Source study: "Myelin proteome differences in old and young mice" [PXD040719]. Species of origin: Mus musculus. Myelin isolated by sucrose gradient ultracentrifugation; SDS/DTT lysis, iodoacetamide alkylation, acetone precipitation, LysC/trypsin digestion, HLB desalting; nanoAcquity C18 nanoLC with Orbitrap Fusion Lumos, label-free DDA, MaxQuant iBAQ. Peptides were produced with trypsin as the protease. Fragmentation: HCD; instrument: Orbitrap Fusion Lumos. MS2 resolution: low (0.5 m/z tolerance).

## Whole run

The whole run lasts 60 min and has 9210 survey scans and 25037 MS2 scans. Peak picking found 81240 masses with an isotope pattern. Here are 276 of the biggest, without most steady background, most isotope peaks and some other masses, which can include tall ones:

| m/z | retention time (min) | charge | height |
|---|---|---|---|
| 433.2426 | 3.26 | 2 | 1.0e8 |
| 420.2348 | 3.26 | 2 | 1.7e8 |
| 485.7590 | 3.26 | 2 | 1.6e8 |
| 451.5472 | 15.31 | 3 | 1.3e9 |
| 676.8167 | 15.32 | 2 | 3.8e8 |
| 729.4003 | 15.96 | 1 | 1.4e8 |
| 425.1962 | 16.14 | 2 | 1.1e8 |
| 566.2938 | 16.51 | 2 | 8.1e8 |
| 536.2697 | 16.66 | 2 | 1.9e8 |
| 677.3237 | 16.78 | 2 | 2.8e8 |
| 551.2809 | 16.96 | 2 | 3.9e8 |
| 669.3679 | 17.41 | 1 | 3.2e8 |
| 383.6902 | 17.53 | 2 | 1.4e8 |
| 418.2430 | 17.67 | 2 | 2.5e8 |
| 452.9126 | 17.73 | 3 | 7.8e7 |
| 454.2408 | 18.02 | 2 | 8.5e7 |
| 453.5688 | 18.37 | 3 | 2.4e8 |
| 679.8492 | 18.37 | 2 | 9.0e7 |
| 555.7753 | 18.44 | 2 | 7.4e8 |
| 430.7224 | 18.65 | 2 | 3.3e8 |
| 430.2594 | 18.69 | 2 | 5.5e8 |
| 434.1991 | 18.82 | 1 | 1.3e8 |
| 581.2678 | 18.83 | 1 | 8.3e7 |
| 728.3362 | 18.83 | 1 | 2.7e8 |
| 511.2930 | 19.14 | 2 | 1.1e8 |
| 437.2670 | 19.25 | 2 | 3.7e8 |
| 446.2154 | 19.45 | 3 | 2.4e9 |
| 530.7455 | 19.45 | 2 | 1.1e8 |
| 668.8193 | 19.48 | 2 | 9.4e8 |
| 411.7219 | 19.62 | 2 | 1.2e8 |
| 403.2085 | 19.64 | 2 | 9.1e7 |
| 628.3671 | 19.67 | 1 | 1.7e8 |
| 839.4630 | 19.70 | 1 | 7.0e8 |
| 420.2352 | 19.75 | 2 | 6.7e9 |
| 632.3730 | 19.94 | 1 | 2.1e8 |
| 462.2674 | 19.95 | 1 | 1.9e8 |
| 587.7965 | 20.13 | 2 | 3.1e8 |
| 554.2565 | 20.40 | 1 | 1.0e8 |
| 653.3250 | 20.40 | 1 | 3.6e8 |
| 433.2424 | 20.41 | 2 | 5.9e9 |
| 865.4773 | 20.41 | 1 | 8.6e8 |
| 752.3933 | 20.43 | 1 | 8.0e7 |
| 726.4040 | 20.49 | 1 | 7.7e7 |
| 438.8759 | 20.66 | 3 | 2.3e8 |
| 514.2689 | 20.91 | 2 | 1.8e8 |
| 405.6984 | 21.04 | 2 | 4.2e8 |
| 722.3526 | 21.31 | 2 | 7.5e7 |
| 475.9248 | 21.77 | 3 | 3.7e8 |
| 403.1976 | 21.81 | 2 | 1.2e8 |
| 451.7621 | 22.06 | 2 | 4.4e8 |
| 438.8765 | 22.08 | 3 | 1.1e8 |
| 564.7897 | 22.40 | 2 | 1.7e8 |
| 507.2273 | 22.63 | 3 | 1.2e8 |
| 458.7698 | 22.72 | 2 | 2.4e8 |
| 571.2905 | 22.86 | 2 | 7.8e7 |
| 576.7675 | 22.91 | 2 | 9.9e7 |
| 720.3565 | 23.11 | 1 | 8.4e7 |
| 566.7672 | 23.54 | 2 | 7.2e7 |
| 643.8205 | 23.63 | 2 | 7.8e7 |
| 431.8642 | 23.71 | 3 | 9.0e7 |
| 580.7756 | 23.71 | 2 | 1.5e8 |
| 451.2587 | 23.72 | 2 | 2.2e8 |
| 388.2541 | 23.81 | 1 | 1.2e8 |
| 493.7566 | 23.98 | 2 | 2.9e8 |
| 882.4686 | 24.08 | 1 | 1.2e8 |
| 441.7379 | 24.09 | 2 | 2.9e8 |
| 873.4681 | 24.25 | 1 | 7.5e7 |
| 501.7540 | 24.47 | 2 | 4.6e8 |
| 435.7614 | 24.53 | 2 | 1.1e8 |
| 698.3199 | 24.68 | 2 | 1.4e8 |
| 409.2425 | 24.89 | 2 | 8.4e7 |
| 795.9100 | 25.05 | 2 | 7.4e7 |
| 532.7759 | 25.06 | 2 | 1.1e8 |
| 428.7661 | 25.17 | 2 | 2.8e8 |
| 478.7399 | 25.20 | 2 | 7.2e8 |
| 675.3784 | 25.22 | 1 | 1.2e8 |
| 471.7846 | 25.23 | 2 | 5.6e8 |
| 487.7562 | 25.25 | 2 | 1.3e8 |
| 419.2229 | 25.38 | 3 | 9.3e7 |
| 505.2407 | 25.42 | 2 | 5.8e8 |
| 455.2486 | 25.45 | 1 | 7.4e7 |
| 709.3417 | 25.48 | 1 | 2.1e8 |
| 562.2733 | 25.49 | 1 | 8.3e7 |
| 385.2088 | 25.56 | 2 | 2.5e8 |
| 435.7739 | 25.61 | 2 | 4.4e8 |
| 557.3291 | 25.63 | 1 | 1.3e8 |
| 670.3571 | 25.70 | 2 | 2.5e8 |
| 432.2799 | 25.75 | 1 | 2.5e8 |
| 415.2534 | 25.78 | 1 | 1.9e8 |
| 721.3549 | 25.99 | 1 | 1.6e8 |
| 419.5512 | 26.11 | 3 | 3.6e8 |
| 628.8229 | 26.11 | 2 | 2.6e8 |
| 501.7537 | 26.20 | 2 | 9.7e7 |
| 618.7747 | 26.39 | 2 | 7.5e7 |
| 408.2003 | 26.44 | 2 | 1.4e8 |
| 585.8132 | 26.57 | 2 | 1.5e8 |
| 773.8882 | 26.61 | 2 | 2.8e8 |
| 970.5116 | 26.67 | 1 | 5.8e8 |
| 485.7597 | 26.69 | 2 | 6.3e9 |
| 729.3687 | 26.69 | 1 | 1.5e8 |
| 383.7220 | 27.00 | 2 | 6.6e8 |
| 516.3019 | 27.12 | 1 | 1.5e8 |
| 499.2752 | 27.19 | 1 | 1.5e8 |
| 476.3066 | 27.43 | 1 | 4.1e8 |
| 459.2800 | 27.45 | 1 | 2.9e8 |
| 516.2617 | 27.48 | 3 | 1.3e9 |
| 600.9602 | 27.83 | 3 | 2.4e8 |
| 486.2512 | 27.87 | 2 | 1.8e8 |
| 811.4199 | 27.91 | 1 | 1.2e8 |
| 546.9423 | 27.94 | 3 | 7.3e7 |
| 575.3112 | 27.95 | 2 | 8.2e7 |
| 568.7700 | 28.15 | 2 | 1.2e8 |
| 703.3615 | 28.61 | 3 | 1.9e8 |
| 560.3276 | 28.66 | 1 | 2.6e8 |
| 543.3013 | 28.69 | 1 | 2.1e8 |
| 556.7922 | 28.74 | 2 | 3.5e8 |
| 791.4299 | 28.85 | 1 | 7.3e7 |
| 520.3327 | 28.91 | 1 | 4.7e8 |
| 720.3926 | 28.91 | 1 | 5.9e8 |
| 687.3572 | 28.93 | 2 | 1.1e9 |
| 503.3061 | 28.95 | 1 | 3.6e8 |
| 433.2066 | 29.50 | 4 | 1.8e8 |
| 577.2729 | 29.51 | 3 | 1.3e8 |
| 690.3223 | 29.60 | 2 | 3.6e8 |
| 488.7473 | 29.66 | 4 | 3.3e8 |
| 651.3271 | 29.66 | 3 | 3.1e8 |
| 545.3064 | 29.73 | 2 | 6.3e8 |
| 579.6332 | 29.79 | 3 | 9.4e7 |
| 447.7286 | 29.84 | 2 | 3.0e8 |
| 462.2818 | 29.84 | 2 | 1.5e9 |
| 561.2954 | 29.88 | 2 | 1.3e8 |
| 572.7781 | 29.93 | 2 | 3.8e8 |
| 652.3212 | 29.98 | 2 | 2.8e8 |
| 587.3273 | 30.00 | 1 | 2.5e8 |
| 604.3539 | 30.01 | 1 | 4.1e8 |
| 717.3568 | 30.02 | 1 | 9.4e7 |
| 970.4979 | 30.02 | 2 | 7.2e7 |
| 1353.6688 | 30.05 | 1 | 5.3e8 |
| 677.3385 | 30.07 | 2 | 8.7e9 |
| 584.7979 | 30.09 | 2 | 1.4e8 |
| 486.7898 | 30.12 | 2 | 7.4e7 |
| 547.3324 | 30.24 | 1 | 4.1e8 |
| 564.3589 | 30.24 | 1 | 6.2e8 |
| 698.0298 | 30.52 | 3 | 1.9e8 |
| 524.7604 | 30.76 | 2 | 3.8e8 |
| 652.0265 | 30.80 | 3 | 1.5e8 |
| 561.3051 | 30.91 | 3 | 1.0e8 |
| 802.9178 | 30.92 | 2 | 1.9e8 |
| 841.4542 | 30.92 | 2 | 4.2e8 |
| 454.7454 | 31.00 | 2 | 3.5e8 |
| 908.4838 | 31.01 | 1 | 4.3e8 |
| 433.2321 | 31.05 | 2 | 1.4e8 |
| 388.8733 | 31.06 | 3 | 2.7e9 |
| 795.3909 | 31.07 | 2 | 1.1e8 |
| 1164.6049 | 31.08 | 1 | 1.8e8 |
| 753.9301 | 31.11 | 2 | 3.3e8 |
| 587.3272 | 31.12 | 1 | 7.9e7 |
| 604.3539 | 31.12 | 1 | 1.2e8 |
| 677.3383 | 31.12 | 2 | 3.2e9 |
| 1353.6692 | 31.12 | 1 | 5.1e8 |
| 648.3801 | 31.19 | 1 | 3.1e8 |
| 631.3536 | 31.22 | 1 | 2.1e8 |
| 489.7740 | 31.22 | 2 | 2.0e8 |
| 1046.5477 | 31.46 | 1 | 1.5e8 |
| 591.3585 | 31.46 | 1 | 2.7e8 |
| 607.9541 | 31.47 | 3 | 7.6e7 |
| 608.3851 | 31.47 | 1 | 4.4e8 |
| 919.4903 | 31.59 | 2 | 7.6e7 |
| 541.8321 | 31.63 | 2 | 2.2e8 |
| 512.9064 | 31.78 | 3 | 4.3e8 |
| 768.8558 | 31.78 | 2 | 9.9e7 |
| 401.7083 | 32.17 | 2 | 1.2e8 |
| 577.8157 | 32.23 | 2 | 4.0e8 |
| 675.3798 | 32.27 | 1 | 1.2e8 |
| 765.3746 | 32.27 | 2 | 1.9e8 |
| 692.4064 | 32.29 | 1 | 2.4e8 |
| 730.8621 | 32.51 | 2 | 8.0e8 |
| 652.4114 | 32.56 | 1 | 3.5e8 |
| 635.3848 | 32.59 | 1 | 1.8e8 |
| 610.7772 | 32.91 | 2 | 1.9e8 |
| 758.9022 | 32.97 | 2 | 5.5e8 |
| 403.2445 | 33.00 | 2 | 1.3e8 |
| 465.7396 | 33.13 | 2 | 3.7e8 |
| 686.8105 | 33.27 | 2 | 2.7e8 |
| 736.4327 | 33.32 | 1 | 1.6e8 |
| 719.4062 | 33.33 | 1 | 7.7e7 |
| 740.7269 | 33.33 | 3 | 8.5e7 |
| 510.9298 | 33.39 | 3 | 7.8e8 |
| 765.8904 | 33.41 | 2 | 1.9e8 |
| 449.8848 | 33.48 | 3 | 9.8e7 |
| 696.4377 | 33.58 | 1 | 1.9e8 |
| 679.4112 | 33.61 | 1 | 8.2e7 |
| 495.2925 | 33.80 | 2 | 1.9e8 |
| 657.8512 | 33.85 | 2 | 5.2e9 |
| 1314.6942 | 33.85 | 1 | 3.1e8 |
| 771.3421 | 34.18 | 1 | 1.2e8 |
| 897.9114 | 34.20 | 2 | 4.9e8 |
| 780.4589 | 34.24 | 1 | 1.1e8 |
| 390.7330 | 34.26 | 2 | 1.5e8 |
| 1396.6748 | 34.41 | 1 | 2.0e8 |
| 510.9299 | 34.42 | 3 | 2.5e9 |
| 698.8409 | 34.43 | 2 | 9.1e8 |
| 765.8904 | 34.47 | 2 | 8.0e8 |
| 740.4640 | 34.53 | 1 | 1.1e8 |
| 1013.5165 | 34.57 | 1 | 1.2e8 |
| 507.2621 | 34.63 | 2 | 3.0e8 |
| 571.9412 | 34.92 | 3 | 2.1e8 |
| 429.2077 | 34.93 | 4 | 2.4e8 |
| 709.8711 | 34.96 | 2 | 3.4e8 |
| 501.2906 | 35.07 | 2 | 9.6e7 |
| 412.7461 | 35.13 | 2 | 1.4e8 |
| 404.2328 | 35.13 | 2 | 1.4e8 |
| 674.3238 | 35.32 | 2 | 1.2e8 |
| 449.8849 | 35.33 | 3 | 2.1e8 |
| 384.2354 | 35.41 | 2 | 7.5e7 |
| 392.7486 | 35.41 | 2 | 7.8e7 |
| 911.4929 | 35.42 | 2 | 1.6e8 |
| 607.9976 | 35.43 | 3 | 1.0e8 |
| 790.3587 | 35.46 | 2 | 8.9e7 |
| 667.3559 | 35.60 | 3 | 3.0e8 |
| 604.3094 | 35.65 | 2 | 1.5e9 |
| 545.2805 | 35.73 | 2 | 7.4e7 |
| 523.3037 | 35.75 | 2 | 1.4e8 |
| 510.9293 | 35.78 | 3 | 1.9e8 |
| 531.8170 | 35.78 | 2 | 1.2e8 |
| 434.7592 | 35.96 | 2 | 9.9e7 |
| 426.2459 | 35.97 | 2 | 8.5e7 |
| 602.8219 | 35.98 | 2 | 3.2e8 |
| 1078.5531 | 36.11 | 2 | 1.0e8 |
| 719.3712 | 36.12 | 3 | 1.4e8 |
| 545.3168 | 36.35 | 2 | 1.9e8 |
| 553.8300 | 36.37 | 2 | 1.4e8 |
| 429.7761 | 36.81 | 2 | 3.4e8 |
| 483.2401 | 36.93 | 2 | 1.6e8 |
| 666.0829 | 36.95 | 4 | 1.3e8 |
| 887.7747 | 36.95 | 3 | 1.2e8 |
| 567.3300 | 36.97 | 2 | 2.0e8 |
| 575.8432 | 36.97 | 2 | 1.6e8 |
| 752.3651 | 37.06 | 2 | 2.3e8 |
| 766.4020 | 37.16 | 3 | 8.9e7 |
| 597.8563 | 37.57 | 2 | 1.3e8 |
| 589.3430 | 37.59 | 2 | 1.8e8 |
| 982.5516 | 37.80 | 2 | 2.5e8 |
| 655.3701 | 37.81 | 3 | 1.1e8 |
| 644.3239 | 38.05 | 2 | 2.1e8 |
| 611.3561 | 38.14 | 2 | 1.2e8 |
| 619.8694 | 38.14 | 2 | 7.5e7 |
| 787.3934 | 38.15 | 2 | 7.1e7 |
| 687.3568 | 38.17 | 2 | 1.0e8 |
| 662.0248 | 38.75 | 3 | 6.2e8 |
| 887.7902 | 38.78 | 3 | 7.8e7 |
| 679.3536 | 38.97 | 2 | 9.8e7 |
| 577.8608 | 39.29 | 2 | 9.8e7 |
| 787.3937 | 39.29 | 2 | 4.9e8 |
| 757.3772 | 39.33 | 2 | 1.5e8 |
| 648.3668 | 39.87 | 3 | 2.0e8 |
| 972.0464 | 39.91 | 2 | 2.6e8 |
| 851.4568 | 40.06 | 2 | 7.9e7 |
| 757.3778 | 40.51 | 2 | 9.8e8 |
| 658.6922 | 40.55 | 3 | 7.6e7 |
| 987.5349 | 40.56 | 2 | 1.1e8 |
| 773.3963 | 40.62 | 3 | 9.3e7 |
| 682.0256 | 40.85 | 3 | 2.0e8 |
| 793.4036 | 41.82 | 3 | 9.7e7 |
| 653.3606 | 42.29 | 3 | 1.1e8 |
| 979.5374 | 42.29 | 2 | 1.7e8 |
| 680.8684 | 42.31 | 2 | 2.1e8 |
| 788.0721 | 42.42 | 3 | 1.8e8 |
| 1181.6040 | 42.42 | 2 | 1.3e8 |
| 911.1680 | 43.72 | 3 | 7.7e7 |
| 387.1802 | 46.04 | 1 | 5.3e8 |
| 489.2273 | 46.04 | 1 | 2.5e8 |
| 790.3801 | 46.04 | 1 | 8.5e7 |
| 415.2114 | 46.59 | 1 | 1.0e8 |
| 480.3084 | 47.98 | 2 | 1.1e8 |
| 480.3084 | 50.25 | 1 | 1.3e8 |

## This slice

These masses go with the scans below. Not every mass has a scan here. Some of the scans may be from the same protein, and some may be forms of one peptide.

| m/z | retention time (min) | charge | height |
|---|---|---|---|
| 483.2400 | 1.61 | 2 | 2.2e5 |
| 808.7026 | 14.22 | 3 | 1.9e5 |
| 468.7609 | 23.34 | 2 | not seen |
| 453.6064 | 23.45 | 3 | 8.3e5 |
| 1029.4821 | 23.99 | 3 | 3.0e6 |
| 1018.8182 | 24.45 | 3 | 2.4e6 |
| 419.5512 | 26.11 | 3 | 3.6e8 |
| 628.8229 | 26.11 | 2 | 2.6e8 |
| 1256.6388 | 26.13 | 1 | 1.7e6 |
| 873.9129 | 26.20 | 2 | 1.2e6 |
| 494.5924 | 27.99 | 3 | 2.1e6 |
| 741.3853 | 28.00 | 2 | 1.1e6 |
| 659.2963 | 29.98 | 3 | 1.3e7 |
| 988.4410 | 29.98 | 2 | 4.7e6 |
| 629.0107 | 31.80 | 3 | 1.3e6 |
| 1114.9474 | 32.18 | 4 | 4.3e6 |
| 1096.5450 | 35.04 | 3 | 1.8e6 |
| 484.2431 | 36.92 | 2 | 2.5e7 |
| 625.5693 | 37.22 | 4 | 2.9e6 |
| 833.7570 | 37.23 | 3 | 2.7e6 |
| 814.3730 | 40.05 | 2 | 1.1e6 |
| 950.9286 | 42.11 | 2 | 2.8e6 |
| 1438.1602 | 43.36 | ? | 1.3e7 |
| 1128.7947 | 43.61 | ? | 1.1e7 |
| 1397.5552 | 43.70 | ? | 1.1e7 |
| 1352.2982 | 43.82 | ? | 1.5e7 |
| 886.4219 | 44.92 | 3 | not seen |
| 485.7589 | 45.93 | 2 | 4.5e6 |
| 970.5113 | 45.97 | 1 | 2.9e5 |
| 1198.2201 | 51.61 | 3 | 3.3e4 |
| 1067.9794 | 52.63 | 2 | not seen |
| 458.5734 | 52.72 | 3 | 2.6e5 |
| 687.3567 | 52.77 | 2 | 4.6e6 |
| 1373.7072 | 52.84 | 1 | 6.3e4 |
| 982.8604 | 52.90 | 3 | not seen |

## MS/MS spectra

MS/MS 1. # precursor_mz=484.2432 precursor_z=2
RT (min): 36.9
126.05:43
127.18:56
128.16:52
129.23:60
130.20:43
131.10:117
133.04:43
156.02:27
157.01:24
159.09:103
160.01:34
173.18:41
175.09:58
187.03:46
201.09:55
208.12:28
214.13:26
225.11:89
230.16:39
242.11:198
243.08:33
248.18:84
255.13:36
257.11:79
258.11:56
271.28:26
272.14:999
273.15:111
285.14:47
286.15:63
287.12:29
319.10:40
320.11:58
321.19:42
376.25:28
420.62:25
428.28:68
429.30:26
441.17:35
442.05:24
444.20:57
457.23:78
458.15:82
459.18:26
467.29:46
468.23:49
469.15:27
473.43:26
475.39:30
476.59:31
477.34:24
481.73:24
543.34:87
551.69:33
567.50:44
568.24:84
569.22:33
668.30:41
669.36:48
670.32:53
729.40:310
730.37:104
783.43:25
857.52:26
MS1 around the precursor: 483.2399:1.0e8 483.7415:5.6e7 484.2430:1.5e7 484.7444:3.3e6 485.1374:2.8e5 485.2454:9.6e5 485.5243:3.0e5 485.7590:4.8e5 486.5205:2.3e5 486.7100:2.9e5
Peptide matches: unidentified

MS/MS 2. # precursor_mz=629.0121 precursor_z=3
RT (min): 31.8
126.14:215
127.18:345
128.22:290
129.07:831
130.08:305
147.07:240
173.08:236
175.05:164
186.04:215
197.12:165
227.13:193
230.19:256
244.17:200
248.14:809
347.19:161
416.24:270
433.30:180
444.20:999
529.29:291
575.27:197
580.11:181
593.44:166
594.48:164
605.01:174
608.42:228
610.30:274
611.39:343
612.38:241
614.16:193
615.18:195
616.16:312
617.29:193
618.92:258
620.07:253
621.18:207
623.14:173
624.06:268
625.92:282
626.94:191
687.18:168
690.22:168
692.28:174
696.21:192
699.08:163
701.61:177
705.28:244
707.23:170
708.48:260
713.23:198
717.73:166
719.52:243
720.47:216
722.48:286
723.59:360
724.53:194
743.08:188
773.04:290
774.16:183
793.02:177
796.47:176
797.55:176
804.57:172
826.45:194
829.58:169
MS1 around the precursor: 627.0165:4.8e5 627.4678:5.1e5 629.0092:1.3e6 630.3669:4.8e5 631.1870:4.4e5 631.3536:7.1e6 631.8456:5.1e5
Peptide matches:
  KVITAFNDGLNHLDSLK 60%
  none of these 40%
Labelled peaks:
* 147.07 = y(1)
* 347.19 = y(3)
* 575.27 = y(5)
* 826.45 = y(7)
* 687.18 = y(12)(2+)
* 722.48 = y(13)(2+)
* 773.04 = y(14)(2+)
* 829.58 = y(15)(2+)
* 129.07 = y(1)-H2O
* 623.14 = parent-H2O(3+)

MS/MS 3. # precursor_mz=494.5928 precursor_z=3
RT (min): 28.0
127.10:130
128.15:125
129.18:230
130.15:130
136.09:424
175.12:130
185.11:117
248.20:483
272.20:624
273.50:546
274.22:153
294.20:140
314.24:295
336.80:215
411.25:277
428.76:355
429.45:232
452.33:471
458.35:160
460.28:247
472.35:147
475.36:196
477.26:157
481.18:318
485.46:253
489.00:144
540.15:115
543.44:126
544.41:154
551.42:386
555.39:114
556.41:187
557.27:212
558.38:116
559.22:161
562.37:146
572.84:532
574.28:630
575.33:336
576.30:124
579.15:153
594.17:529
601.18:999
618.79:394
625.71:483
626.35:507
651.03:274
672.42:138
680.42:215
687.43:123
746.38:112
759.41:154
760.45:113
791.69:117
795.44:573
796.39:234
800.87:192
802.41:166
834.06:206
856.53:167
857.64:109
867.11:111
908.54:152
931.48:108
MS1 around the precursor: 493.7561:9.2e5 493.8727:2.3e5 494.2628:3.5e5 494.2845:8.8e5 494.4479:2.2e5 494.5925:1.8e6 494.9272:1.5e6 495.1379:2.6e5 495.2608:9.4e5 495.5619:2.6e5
Peptide matches:
  KGQPYIDEVGTFK 99%
Labelled peaks:
* 294.20 = y(2)
* 452.33 = y(4)
* 551.42 = y(5)
* 680.42 = y(6)
* 795.44 = y(7)
* 908.54 = y(8)
* 314.24 = b(3)
* 411.25 = b(4)
* 574.28 = b(5)
* 687.43 = b(6)
* 802.41 = b(7)
* 931.48 = b(8)
* 544.41 = b(10)(2+)
* 129.18 = y(1)-H2O
* 557.27 = b(5)-NH3
* 136.09 = imm. Y
* 796.39 = y(7)+i

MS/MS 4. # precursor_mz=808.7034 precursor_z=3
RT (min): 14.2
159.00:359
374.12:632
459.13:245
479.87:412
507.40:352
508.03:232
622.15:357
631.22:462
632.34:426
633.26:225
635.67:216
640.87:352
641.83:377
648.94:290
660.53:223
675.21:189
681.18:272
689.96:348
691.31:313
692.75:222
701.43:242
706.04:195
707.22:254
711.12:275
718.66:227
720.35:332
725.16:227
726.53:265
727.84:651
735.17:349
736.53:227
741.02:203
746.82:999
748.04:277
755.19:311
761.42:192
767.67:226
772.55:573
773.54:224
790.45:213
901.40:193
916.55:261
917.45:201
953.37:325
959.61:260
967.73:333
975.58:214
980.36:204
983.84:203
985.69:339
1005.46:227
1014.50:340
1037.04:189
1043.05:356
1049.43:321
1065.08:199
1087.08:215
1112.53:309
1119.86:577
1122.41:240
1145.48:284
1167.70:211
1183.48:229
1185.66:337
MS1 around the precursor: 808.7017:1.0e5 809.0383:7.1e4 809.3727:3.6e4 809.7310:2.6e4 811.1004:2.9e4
Peptide matches:
  GEPGPQGHAGAQGPP[Oxidation]GPP[Oxidation]GNNGSP[Oxidation]GGK 30%
  none of these 70%
Labelled peaks:
* 374.12 = y(4)
* 916.55 = y(10)
* 507.40 = y(11)(2+)
* 1183.48 = y(13)
* 640.87 = y(14)(2+)
* 901.40 = y(20)(2+)
* 1119.86 = y(25)(2+)
* 959.61 = b(11)
* 755.19 = b(17)(2+)
* 660.53 = y(15)-H2O(2+)
* 159.00 = a(2)

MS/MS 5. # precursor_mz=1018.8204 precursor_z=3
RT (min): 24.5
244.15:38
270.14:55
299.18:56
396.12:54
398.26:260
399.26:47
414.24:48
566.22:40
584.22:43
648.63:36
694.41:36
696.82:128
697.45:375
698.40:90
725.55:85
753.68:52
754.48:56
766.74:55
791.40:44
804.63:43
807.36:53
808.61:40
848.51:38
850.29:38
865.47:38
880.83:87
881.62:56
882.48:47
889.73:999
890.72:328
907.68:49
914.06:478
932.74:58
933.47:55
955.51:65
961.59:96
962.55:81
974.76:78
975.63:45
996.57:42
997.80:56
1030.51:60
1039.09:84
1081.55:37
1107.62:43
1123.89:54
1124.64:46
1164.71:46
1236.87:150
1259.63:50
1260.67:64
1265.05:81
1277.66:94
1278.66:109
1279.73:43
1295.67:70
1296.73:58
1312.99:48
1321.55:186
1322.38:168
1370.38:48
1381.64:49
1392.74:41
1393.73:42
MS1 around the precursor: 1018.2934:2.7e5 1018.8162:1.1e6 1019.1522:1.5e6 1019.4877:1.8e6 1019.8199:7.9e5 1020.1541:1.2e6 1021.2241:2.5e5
Peptide matches:
  GDSGPP[Oxidation]GPQGLQGIP[Oxidation]GTGGPP[Oxidation]GENGKP[Oxidation]GEPGPK 55%
  GDSGPP[Oxidation]GPQGLQGIP[Oxidation]GTGGPP[Oxidation]GENGKPGEP[Oxidation]GPK 10%
  none of these 35%
Localization is not certain.
Labelled peaks (first sequence):
* 244.15 = y(2)
* 398.26 = y(4)
* 697.45 = y(7)
* 996.57 = y(10)
* 1295.67 = y(13)
* 1392.74 = y(14)
* 696.82 = y(14)(2+)
* 725.55 = y(15)(2+)
* 804.63 = y(17)(2+)
* 889.73 = y(19)(2+)
* 974.76 = y(21)(2+)
* 1123.89 = y(24)(2+)
* 1321.55 = y(28)(2+)
* 414.24 = b(5)
* 1277.66 = b(14)
* 865.47 = y(9)-NH3
* 1278.66 = y(13)-NH3
* 299.18 = b(4)-H2O
* 791.40 = b(9)-H2O
* 1259.63 = b(14)-H2O
* 1260.67 = b(14)-NH3
* 961.59 = y(31)(3+) or b(11)-H2O
* 1265.05 = y(27)(2+) or b(28)(2+)
* 399.26 = y(4)+i
* 698.40 = y(7)+i
* 1279.73 = y(13)-NH3+i
* 1296.73 = y(13)+i
* 1393.73 = y(14)+i

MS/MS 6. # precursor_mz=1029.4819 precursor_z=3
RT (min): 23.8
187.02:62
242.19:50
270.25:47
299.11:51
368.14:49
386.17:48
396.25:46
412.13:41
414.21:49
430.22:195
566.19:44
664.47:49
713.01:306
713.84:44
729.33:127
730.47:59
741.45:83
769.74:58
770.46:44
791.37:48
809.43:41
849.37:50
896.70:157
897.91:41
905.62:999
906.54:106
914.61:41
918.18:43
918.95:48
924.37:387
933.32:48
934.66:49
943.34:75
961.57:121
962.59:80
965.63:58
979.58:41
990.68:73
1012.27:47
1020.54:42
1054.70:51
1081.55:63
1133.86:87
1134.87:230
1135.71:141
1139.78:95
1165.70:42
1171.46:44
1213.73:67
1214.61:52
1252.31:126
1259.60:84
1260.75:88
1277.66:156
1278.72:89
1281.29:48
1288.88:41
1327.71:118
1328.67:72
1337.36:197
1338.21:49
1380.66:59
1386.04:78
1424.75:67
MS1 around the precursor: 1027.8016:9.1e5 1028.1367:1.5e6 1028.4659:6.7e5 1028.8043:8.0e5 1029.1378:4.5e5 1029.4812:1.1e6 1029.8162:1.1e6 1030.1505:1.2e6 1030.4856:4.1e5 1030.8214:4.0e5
Peptide matches: no peptide assigned

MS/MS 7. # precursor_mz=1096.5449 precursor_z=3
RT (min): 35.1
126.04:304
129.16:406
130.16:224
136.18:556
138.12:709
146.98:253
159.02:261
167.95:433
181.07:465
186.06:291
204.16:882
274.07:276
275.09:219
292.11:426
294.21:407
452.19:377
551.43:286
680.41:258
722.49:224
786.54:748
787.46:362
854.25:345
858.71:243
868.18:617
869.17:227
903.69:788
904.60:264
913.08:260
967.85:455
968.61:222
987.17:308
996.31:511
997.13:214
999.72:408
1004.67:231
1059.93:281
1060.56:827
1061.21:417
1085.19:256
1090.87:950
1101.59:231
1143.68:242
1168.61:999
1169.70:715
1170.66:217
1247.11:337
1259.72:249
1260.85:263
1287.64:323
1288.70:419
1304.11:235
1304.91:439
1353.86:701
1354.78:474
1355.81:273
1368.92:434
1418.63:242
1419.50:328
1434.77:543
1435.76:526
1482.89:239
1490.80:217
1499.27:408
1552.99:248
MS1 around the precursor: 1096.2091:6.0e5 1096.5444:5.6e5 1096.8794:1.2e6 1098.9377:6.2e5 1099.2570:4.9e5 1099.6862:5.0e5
Peptide matches:
  YQPEGGRDAISIFHYAKGQPYIDEVGTFK via the M+1 peak 98%
Labelled peaks:
* 146.98 = y(1)
* 294.21 = y(2)
* 452.19 = y(4)
* 551.43 = y(5)
* 680.41 = y(6)
* 1168.61 = y(10)
* 1353.86 = y(12)
* 1552.99 = y(14)
* 858.71 = y(15)(2+)
* 292.11 = b(2)
* 1287.64 = b(12)
* 1434.77 = b(13)
* 786.54 = b(14)(2+)
* 868.18 = b(15)(2+)
* 903.69 = b(16)(2+)
* 967.85 = b(17)(2+)
* 996.31 = b(18)(2+)
* 1059.93 = b(19)(2+)
* 1247.11 = b(22)(2+)
* 1304.11 = b(23)(2+)
* 1368.92 = b(24)(2+)
* 913.08 = b(24)(3+)
* 1418.63 = b(25)(2+)
* 129.16 = y(1)-H2O
* 274.07 = b(2)-H2O
* 987.17 = b(18)-H2O(2+)
* 1259.72 = a(12)
* 136.18 = imm. Y
* 1169.70 = y(10)+i
* 1354.78 = y(12)+i
* 1435.76 = b(13)+i

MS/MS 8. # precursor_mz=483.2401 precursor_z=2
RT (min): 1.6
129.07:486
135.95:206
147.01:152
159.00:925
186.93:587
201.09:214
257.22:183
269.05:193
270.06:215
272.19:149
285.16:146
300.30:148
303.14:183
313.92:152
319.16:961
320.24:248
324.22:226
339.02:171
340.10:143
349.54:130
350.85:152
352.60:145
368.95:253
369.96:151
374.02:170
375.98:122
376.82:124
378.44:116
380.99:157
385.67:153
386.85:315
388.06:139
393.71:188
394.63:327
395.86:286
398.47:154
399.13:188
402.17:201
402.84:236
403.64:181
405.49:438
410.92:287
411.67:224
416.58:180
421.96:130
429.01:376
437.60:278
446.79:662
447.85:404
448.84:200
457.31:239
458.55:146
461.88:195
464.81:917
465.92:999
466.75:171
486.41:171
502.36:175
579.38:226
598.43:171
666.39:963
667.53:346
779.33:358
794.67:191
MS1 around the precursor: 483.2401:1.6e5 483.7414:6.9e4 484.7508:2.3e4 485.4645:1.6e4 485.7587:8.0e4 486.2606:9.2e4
Peptide matches:
  DAISIFHY 98%
Labelled peaks:
* 319.16 = y(2)
* 465.92 = y(3)
* 579.38 = y(4)
* 666.39 = y(5)
* 779.33 = y(6)
* 186.93 = b(2)
* 159.00 = a(2)
* 272.19 = a(3)
* 135.95 = imm. Y
* 466.75 = y(3)+i
* 667.53 = y(5)+i

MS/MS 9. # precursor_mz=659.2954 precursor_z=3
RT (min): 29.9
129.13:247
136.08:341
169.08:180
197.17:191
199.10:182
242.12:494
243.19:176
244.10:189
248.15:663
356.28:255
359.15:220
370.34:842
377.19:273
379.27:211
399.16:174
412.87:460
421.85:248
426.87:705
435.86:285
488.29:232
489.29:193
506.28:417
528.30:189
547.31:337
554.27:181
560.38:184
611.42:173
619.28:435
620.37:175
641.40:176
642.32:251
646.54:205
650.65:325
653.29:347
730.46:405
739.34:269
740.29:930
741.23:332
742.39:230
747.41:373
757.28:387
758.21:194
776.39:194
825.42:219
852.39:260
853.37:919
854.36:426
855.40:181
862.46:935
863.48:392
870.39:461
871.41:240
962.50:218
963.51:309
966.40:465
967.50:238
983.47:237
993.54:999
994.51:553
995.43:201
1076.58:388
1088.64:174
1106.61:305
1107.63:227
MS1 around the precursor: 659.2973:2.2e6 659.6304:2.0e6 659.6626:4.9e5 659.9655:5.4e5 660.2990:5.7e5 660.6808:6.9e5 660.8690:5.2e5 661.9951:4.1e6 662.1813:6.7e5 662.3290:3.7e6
Peptide matches:
  QSDCHGEIIMDQLEETK 99%
Labelled peaks:
* 248.15 = y(2)
* 377.19 = y(3)
* 506.28 = y(4)
* 619.28 = y(5)
* 747.41 = y(6)
* 862.46 = y(7)
* 993.54 = y(8)
* 1106.61 = y(9)
* 757.28 = b(7)
* 379.27 = b(7)(2+)
* 870.39 = b(8)
* 435.86 = b(8)(2+)
* 983.47 = b(9)
* 129.13 = y(1)-H2O
* 359.15 = y(3)-H2O
* 199.10 = b(2)-NH3
* 739.34 = b(7)-H2O
* 740.29 = b(7)-NH3
* 852.39 = b(8)-H2O
* 426.87 = b(8)-H2O(2+)
* 488.29 = y(4)-H2O or y(8)-H2O(2+)
* 554.27 = y(9)(2+) or b(5)-NH3
* 653.29 = parent-H2O(3+)
* 620.37 = y(5)+i
* 741.23 = b(7)-NH3+i
* 758.21 = b(7)+i
* 863.48 = y(7)+i
* 871.41 = b(8)+i
* 994.51 = y(8)+i
* 1107.63 = y(9)+i

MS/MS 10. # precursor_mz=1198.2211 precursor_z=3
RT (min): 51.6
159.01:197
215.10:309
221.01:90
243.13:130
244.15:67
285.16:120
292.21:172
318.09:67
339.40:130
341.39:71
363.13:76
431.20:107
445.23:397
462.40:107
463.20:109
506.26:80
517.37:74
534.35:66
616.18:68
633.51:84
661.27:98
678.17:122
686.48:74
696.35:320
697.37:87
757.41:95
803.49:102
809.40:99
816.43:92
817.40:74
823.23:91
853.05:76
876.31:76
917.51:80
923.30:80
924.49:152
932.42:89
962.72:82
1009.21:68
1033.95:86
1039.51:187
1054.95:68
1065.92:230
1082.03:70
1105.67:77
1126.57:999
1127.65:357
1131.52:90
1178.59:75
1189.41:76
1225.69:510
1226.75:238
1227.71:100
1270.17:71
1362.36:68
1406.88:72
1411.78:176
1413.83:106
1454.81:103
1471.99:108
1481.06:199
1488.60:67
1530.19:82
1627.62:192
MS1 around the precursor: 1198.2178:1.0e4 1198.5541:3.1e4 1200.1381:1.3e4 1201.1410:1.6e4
Peptide matches:
  EIYGAVGSQVTLHCSFWSSEWVSDDISFTWR 99%
Labelled peaks:
* 462.40 = y(3)
* 696.35 = y(5)
* 809.40 = y(6)
* 924.49 = y(7)
* 1039.51 = y(8)
* 1126.57 = y(9)
* 1225.69 = y(10)
* 1411.78 = y(11)
* 1627.62 = y(13)
* 1481.06 = y(25)(2+)
* 1530.19 = y(26)(2+)
* 243.13 = b(2)
* 463.20 = b(4)
* 534.35 = b(5)
* 1105.67 = b(11)
* 215.10 = a(2)
* 506.26 = a(5)
* 445.23 = b(4)-H2O or y(3)-NH3
* 159.01 = imm. W
* 697.37 = y(5)+i
* 1127.65 = y(9)+i
* 1226.75 = y(10)+i

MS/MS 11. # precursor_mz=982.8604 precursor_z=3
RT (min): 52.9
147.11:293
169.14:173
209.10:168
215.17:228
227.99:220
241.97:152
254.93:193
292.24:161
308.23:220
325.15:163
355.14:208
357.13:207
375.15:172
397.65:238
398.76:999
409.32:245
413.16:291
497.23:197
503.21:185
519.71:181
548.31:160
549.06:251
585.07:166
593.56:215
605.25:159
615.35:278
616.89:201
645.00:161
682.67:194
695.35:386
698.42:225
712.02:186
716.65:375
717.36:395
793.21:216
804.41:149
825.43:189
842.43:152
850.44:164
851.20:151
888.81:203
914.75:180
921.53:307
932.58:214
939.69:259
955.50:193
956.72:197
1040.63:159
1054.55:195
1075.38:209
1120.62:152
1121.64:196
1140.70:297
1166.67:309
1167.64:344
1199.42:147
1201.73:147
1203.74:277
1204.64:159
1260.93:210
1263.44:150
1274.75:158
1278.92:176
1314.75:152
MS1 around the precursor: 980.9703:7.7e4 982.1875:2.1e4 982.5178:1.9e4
Peptide matches:
  AHVTLGCAADVQPVQ[Deamidated]TGLDLLDILQQVK 25%
  AHVTLGCAADVQ[Deamidated]PVQTGLDLLDILQQVK 10%
  AHVTLGCAADVQPVQTGLDLLDILQQ[Deamidated]VK 10%
  AHVTLGCAADVQPVQTGLDLLDILQQVK via the M+1 peak 5%
  none of these 50%
Labelled peaks (first sequence):
* 147.11 = y(1)
* 615.35 = y(5)
* 956.72 = y(8)
* 793.21 = y(14)(2+)
* 842.43 = y(15)(2+)
* 955.50 = y(17)(2+)
* 209.10 = b(2)
* 308.23 = b(3)
* 409.32 = b(4)
* 1167.64 = y(10)-NH3
* 921.53 = b(10)-H2O
* 825.43 = b(17)(2+) or y(7)-H2O
* 1166.67 = b(12) or b(23)(2+)

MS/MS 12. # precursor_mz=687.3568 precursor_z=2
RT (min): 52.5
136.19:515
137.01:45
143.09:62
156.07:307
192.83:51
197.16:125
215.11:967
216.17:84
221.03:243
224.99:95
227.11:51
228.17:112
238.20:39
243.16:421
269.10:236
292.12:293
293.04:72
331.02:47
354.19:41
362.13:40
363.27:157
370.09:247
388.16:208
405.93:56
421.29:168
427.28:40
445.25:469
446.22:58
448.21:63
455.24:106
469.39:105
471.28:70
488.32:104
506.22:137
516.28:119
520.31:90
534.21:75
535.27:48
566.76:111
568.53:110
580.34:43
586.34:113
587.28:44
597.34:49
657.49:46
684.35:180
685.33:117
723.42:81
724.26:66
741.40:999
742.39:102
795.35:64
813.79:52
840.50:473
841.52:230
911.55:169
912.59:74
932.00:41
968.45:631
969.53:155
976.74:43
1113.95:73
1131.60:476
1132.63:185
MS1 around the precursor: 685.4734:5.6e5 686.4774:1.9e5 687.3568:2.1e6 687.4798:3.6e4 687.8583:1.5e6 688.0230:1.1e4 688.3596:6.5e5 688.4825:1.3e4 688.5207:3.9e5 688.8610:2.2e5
Peptide matches:
  EIYGAVGSQVTLH 99%
Labelled peaks:
* 156.07 = y(1)
* 269.10 = y(2)
* 370.09 = y(3)
* 469.39 = y(4)
* 597.34 = y(5)
* 684.35 = y(6)
* 741.40 = y(7)
* 840.50 = y(8)
* 911.55 = y(9)
* 968.45 = y(10)
* 1131.60 = y(11)
* 566.76 = y(11)(2+)
* 243.16 = b(2)
* 534.21 = b(5)
* 580.34 = y(5)-NH3
* 723.42 = y(7)-H2O
* 224.99 = b(2)-H2O
* 388.16 = b(3)-H2O
* 445.25 = b(4)-H2O
* 516.28 = b(5)-H2O
* 215.11 = a(2)
* 506.22 = a(5)
* 136.19 = imm. Y
* 742.39 = y(7)+i
* 841.52 = y(8)+i
* 912.59 = y(9)+i
* 969.53 = y(10)+i
* 1132.63 = y(11)+i

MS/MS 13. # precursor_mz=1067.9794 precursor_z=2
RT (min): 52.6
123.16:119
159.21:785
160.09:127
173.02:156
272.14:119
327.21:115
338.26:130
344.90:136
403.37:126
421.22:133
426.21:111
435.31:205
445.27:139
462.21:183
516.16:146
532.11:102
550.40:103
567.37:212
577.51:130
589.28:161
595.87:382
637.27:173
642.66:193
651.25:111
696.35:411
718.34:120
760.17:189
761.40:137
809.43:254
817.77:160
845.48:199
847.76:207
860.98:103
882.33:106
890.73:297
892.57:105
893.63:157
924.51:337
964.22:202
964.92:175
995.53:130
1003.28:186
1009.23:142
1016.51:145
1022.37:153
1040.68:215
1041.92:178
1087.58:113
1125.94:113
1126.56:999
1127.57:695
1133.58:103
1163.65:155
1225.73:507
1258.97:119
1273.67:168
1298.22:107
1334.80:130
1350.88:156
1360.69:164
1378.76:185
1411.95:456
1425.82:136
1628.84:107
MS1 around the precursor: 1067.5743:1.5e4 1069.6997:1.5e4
Against scan 10, the neutral mass is about 1457.70 Da lighter. Recurring here: that scan's y(3), y(5), y(6), y(7), y(9), y(10) and y(11).
Peptide matches:
  SFWSSEWVSDDISFTWR 99%
Labelled peaks:
* 462.21 = y(3)
* 696.35 = y(5)
* 809.43 = y(6)
* 924.51 = y(7)
* 1126.56 = y(9)
* 1225.73 = y(10)
* 1411.95 = y(11)
* 421.22 = b(3)
* 445.27 = y(3)-NH3
* 567.37 = a(5)
* 882.33 = a(7)
* 159.21 = imm. W
* 1127.57 = y(9)+i

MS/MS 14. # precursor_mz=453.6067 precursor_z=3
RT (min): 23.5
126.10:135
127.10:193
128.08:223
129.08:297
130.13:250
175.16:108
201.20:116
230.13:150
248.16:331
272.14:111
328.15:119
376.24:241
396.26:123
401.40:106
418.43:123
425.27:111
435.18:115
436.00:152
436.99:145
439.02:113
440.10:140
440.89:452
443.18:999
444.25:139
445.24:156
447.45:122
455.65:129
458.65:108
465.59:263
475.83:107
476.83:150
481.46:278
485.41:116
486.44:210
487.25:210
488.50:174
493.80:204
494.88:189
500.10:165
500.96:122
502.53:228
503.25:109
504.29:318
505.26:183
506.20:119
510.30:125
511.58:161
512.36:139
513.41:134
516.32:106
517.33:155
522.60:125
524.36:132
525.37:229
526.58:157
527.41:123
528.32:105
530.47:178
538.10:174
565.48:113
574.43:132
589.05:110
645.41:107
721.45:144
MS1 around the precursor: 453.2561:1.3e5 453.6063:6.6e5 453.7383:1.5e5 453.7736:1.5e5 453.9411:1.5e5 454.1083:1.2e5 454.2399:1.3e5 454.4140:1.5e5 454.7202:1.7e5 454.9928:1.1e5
Peptide matches: none found

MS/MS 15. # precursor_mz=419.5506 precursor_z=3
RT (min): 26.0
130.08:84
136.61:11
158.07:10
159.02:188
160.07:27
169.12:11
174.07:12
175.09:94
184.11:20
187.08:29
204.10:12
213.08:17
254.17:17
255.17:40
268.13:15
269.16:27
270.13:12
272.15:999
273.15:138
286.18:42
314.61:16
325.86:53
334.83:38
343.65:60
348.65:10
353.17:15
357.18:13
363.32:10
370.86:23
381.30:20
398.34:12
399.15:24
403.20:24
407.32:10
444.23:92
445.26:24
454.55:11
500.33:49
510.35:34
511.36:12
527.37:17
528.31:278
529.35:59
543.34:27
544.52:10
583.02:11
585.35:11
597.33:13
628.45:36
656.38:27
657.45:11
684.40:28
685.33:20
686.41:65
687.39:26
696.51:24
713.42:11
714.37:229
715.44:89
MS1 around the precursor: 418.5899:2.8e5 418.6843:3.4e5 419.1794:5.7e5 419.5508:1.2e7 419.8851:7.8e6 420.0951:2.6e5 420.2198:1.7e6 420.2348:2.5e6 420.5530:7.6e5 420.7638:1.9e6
Peptide matches:
  ERIQ[Deamidated]WVGDPR 98%
Labelled peaks:
* 175.09 = y(1)
* 272.15 = y(2)
* 444.23 = y(4)
* 543.34 = y(5)
* 286.18 = b(2)
* 399.15 = b(3)
* 528.31 = b(4)
* 714.37 = b(5)
* 255.17 = y(2)-NH3
* 269.16 = b(2)-NH3
* 381.30 = b(3)-H2O
* 510.35 = b(4)-H2O
* 500.33 = a(4)
* 159.02 = imm. W
* 445.26 = y(4)+i
* 511.36 = b(4)-H2O+i
* 529.35 = b(4)+i
* 544.52 = y(5)+i
* 715.44 = b(5)+i

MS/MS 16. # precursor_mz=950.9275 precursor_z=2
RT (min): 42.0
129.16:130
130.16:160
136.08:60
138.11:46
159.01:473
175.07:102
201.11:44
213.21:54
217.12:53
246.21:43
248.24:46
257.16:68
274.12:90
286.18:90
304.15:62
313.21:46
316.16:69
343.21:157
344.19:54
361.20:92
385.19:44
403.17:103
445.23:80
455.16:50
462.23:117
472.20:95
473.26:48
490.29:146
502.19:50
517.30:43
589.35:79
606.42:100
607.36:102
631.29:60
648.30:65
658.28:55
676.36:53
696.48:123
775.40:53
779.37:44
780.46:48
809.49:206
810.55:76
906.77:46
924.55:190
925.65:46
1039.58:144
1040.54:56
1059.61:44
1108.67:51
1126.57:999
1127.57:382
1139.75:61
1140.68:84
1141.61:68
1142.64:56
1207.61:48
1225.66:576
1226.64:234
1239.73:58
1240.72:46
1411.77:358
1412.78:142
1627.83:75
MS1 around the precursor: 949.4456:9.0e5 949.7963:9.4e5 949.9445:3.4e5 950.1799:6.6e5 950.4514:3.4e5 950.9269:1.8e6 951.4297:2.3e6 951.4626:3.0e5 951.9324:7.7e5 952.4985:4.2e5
Compared with scan 13, the neutral mass is about 234.10 Da lighter. The peaks in common include scan 13's y(5), y(6), y(7), y(9), y(10) and y(11).
Peptide matches:
  WSSEWVSDDISFTWR 99%
Labelled peaks:
* 175.07 = y(1)
* 696.48 = y(5)
* 809.49 = y(6)
* 924.55 = y(7)
* 1039.58 = y(8)
* 1126.57 = y(9)
* 1225.66 = y(10)
* 1411.77 = y(11)
* 1627.83 = y(13)
* 274.12 = b(2)
* 490.29 = b(4)
* 676.36 = b(5)
* 775.40 = b(6)
* 445.23 = y(3)-NH3
* 1108.67 = y(9)-H2O
* 1207.61 = y(10)-H2O
* 257.16 = b(2)-NH3
* 472.20 = b(4)-H2O
* 658.28 = b(5)-H2O
* 246.21 = a(2)
* 648.30 = a(5)
* 343.21 = b(3)-H2O or y(2)-H2O
* 361.20 = b(3) or y(2)
* 462.23 = y(3) or a(4)
* 810.55 = y(6)+i
* 925.65 = y(7)+i
* 1040.54 = y(8)+i
* 1127.57 = y(9)+i
* 1226.64 = y(10)+i
* 1412.78 = y(11)+i

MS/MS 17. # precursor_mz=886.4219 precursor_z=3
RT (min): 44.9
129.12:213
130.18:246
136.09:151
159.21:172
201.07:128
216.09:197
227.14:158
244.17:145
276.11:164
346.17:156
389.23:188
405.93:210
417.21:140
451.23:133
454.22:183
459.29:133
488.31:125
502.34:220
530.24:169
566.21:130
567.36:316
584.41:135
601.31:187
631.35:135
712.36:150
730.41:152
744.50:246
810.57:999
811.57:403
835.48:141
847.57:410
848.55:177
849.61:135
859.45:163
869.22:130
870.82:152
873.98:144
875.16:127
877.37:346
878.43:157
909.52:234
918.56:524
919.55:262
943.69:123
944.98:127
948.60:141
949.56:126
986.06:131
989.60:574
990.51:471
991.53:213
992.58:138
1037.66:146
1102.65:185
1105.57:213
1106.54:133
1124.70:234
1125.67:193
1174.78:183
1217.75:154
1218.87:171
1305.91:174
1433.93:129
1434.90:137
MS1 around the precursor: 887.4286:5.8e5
Peptide matches:
  EGIDWEFIDFGMDLAACIELIEK 99%
Labelled peaks:
* 276.11 = y(2)
* 389.23 = y(3)
* 502.34 = y(4)
* 631.35 = y(5)
* 744.50 = y(6)
* 847.57 = y(7)
* 918.56 = y(8)
* 989.60 = y(9)
* 1102.65 = y(10)
* 1217.75 = y(11)
* 601.31 = b(5)
* 730.41 = b(6)
* 877.37 = b(7)
* 1105.57 = b(9)
* 129.12 = y(1)-H2O
* 130.18 = y(1)-NH3
* 859.45 = b(7)-H2O
* 948.60 = b(17)-H2O(2+)
* 159.21 = imm. W
* 848.55 = y(7)+i
* 878.43 = b(7)+i
* 919.55 = y(8)+i
* 1106.54 = b(9)+i

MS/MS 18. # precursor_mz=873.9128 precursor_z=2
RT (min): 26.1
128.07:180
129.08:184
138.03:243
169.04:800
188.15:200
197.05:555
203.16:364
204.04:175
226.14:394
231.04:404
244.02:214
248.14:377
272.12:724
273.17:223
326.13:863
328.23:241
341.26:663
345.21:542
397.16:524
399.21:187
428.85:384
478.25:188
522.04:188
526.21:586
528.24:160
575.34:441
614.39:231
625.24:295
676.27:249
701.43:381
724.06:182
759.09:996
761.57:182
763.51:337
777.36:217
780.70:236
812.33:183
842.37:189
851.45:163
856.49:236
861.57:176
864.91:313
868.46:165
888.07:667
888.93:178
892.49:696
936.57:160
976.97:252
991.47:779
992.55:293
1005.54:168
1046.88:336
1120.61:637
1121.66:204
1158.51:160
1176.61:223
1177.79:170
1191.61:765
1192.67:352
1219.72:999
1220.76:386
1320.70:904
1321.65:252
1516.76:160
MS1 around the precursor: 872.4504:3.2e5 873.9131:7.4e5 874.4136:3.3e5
Peptide matches:
  TEPVEAEVESTPHPQP 99%
Labelled peaks:
* 341.26 = y(3)
* 478.25 = y(4)
* 575.34 = y(5)
* 676.27 = y(6)
* 763.51 = y(7)
* 892.49 = y(8)
* 991.47 = y(9)
* 1120.61 = y(10)
* 1191.61 = y(11)
* 1320.70 = y(12)
* 1516.76 = y(14)
* 759.09 = y(14)(2+)
* 231.04 = b(2)
* 328.23 = b(3)
* 226.14 = y(2)-H2O
* 203.16 = a(2)
* 399.21 = a(4)
* 528.24 = a(5)
* 864.91 = parent-H2O(2+)
* 992.55 = y(9)+i
* 1121.66 = y(10)+i
* 1192.67 = y(11)+i
* 1321.65 = y(12)+i

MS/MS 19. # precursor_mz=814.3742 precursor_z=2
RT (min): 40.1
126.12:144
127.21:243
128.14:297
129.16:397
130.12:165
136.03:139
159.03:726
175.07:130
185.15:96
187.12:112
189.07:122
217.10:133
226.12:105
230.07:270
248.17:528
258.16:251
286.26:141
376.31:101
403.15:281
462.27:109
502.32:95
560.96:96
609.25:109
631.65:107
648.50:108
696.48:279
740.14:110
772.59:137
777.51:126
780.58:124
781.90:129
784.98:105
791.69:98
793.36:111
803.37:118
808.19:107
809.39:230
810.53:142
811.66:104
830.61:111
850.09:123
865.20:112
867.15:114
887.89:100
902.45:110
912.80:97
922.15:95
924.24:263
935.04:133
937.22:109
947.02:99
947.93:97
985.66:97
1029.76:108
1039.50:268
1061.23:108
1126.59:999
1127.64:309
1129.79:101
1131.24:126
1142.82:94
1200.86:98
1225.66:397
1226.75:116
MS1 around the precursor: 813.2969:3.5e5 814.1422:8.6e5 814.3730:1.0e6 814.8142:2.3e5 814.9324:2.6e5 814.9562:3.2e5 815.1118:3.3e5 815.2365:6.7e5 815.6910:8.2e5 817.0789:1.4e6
Compared with scan 16, the neutral mass is about 273.11 Da lighter. Shared peaks include scan 16's y(1), y(5), y(6), y(8), y(9) and y(10). Shifted by that mass: scan 16's b(4) to 217.10 (b(2) here), b(5) to 403.15 (b(3) here), b(6) to 502.32 (b(4) here).
Peptide matches:
  SEWVSDDISFTWR 99%
Labelled peaks:
* 175.07 = y(1)
* 462.27 = y(3)
* 609.25 = y(4)
* 696.48 = y(5)
* 809.39 = y(6)
* 1039.50 = y(8)
* 1126.59 = y(9)
* 1225.66 = y(10)
* 217.10 = b(2)
* 403.15 = b(3)
* 502.32 = b(4)
* 189.07 = a(2)
* 159.03 = imm. W
* 810.53 = y(6)+i
* 1127.64 = y(9)+i
* 1226.75 = y(10)+i

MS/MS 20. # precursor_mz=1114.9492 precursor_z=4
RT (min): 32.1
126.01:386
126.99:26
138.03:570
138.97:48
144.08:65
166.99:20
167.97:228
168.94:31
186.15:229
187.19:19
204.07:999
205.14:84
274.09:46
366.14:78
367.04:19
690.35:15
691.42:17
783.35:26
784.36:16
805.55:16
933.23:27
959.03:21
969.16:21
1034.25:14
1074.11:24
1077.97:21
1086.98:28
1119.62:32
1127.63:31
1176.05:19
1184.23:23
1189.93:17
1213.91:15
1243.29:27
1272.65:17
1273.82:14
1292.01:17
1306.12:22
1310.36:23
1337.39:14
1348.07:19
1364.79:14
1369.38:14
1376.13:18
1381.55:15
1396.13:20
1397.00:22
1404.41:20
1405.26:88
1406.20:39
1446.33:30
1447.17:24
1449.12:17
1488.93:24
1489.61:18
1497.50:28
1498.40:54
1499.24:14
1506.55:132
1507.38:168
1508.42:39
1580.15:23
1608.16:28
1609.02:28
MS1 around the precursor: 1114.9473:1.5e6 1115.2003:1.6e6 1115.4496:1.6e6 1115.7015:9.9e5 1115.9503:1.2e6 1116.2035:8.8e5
Peptide matches: no reliable match

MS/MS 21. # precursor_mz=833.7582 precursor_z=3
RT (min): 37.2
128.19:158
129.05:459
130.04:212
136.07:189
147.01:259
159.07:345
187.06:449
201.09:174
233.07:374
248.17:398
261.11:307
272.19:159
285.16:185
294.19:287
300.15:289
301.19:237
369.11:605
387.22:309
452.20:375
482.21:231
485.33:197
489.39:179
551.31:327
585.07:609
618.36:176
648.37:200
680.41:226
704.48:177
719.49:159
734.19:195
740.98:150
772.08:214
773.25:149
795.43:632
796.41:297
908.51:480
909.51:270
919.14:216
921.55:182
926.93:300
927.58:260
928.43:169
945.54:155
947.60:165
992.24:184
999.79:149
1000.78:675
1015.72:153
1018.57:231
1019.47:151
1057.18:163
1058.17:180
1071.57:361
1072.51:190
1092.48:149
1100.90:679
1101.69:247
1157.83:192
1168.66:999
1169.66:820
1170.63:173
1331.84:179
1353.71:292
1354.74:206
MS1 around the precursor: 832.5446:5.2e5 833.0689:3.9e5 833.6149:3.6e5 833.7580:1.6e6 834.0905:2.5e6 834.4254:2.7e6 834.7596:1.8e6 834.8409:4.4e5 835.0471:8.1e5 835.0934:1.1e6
Compared with scan 3, the neutral mass is about 1017.50 Da heavier. Shared peaks include that scan's y(2), y(4), y(5), y(6), y(7) and y(8). Moved by the same mass: that scan's b(3) to 1331.84 (b(12) here).
Peptide matches:
  DAISIFHYAKGQPYIDEVGTFK 99%
Labelled peaks:
* 147.01 = y(1)
* 294.19 = y(2)
* 452.20 = y(4)
* 551.31 = y(5)
* 680.41 = y(6)
* 795.43 = y(7)
* 908.51 = y(8)
* 1071.57 = y(9)
* 1168.66 = y(10)
* 585.07 = y(10)(2+)
* 1353.71 = y(12)
* 926.93 = y(16)(2+)
* 618.36 = y(16)(3+)
* 1000.78 = y(17)(2+)
* 1057.18 = y(18)(2+)
* 1100.90 = y(19)(2+)
* 734.19 = y(19)(3+)
* 772.08 = y(20)(3+)
* 187.06 = b(2)
* 300.15 = b(3)
* 387.22 = b(4)
* 947.60 = b(8)
* 1018.57 = b(9)
* 1331.84 = b(12)
* 129.05 = y(1)-H2O
* 482.21 = b(5)-H2O
* 1015.72 = b(18)-H2O(2+)
* 159.07 = a(2)
* 272.19 = a(3)
* 136.07 = imm. Y
* 909.51 = y(8)+i
* 1019.47 = b(9)+i
* 1072.51 = y(9)+i
* 1169.66 = y(10)+i
* 1354.74 = y(12)+i

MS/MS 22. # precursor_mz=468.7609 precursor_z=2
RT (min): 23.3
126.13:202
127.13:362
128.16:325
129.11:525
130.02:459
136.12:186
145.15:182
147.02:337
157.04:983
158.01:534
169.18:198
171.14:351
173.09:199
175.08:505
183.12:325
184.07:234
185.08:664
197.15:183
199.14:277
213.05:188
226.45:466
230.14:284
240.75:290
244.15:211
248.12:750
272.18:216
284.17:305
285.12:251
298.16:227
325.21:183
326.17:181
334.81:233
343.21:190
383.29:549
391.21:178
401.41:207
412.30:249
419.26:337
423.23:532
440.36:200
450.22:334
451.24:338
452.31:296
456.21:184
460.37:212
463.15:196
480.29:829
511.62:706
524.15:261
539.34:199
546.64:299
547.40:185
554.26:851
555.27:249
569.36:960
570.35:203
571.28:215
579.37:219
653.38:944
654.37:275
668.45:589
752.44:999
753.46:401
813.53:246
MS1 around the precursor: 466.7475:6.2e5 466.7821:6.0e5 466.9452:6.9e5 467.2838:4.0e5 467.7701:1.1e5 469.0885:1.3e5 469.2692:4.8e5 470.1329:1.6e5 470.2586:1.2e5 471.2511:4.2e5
Peptide matches:
  AIVVYTDR 98%
Labelled peaks:
* 175.08 = y(1)
* 391.21 = y(3)
* 554.26 = y(4)
* 653.38 = y(5)
* 752.44 = y(6)
* 185.08 = b(2)
* 284.17 = b(3)
* 383.29 = b(4)
* 272.18 = y(2)-H2O
* 157.04 = a(2) or y(1)-H2O
* 136.12 = imm. Y
* 555.27 = y(4)+i
* 654.37 = y(5)+i
* 753.46 = y(6)+i

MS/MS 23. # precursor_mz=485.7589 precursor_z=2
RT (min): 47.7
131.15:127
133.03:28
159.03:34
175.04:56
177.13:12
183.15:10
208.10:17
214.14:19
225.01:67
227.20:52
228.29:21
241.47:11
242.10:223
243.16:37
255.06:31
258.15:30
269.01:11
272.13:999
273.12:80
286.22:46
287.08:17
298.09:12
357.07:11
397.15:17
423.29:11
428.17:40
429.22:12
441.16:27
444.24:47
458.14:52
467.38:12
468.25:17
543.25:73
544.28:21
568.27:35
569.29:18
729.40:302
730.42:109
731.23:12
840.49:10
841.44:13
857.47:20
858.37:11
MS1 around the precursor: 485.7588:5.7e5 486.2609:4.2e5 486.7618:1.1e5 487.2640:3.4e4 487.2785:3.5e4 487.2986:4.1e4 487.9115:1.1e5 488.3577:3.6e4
Compared with scan 15, this peptide measures about 286.13 Da lighter. Recurring here: that scan's y(1), y(2), y(4) and y(5). Moved by the same mass: scan 15's b(4) to 242.10 (b(2) here), b(5) to 428.17 (b(3) here).
Peptide matches:
  IQWVGDPR 99%
Labelled peaks:
* 175.04 = y(1)
* 272.13 = y(2)
* 444.24 = y(4)
* 543.25 = y(5)
* 729.40 = y(6)
* 857.47 = y(7)
* 242.10 = b(2)
* 428.17 = b(3)
* 255.06 = y(2)-NH3
* 225.01 = b(2)-NH3
* 159.03 = imm. W
* 429.22 = b(3)+i
* 544.28 = y(5)+i
* 730.42 = y(6)+i
* 858.37 = y(7)+i

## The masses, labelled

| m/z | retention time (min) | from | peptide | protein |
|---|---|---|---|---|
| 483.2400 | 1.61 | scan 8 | DAISIFHY | Mpz |
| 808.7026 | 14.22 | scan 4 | GEPGPQGHAGAQGPP[Oxidation]GPP[Oxidation]GNNGSP[Oxidation]GGK (only a guess) | Col3a1, if the peptide is right |
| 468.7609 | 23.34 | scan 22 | AIVVYTDR | Mpz |
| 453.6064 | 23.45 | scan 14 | unknown | - |
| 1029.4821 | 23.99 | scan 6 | unknown | - |
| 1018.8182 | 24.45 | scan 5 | GDSGPP[Oxidation]GPQGLQGIP[Oxidation]GTGGPP[Oxidation]GENGKP[Oxidation]GEPGPK (uncertain) | Col3a1, if the peptide is right |
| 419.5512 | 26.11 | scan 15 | ERIQ[Deamidated]WVGDPR | Mpz |
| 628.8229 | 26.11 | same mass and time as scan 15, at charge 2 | ERIQ[Deamidated]WVGDPR | Mpz |
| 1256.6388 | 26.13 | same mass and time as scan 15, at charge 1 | ERIQ[Deamidated]WVGDPR | Mpz |
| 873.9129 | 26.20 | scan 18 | TEPVEAEVESTPHPQP | Epb41l3 |
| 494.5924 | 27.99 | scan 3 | KGQPYIDEVGTFK | a variant or close relative of Mpz |
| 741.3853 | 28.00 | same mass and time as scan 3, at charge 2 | KGQPYIDEVGTFK | a variant or close relative of Mpz |
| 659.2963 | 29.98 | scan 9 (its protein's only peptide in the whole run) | QSDCHGEIIMDQLEETK | Cd59a (rests on one peptide) |
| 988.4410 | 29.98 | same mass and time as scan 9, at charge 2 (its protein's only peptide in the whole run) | QSDCHGEIIMDQLEETK | Cd59a (rests on one peptide) |
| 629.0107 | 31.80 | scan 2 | KVITAFNDGLNHLDSLK (uncertain) | Hbb-bs, if the peptide is right |
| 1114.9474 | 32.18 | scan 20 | unknown | - |
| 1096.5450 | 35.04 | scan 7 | YQPEGGRDAISIFHYAKGQPYIDEVGTFK via the M+1 peak | a variant or close relative of Mpz |
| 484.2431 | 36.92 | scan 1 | unknown | - |
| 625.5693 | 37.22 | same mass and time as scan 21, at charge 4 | DAISIFHYAKGQPYIDEVGTFK | a variant or close relative of Mpz |
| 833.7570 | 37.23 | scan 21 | DAISIFHYAKGQPYIDEVGTFK | a variant or close relative of Mpz |
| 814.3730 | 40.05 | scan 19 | SEWVSDDISFTWR | Mpz |
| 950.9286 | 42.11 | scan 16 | WSSEWVSDDISFTWR | Mpz |
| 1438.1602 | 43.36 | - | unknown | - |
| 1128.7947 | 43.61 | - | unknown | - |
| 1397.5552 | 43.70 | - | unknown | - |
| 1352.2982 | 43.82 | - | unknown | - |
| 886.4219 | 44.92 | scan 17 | EGIDWEFIDFGMDLAACIELIEK | Myh4 |
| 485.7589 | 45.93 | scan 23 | IQWVGDPR | Mpz |
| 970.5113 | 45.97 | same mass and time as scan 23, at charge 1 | IQWVGDPR | Mpz |
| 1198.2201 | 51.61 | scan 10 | EIYGAVGSQVTLHCSFWSSEWVSDDISFTWR | Mpz |
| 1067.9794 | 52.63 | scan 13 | SFWSSEWVSDDISFTWR | Mpz |
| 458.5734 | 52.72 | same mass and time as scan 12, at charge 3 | EIYGAVGSQVTLH | Mpz |
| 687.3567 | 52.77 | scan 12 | EIYGAVGSQVTLH | Mpz |
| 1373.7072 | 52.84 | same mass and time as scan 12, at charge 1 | EIYGAVGSQVTLH | Mpz |
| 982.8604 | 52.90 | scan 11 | AHVTLGCAADVQPVQ[Deamidated]TGLDLLDILQQVK (only a guess) | Cnp, if the peptide is right |

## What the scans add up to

- Scans 3, 7, 8, 10, 12, 13, 15, 16, 19, 21, 22 and 23: 12 peptides of Myelin protein P0 (Mpz, P27573) or of its close relatives.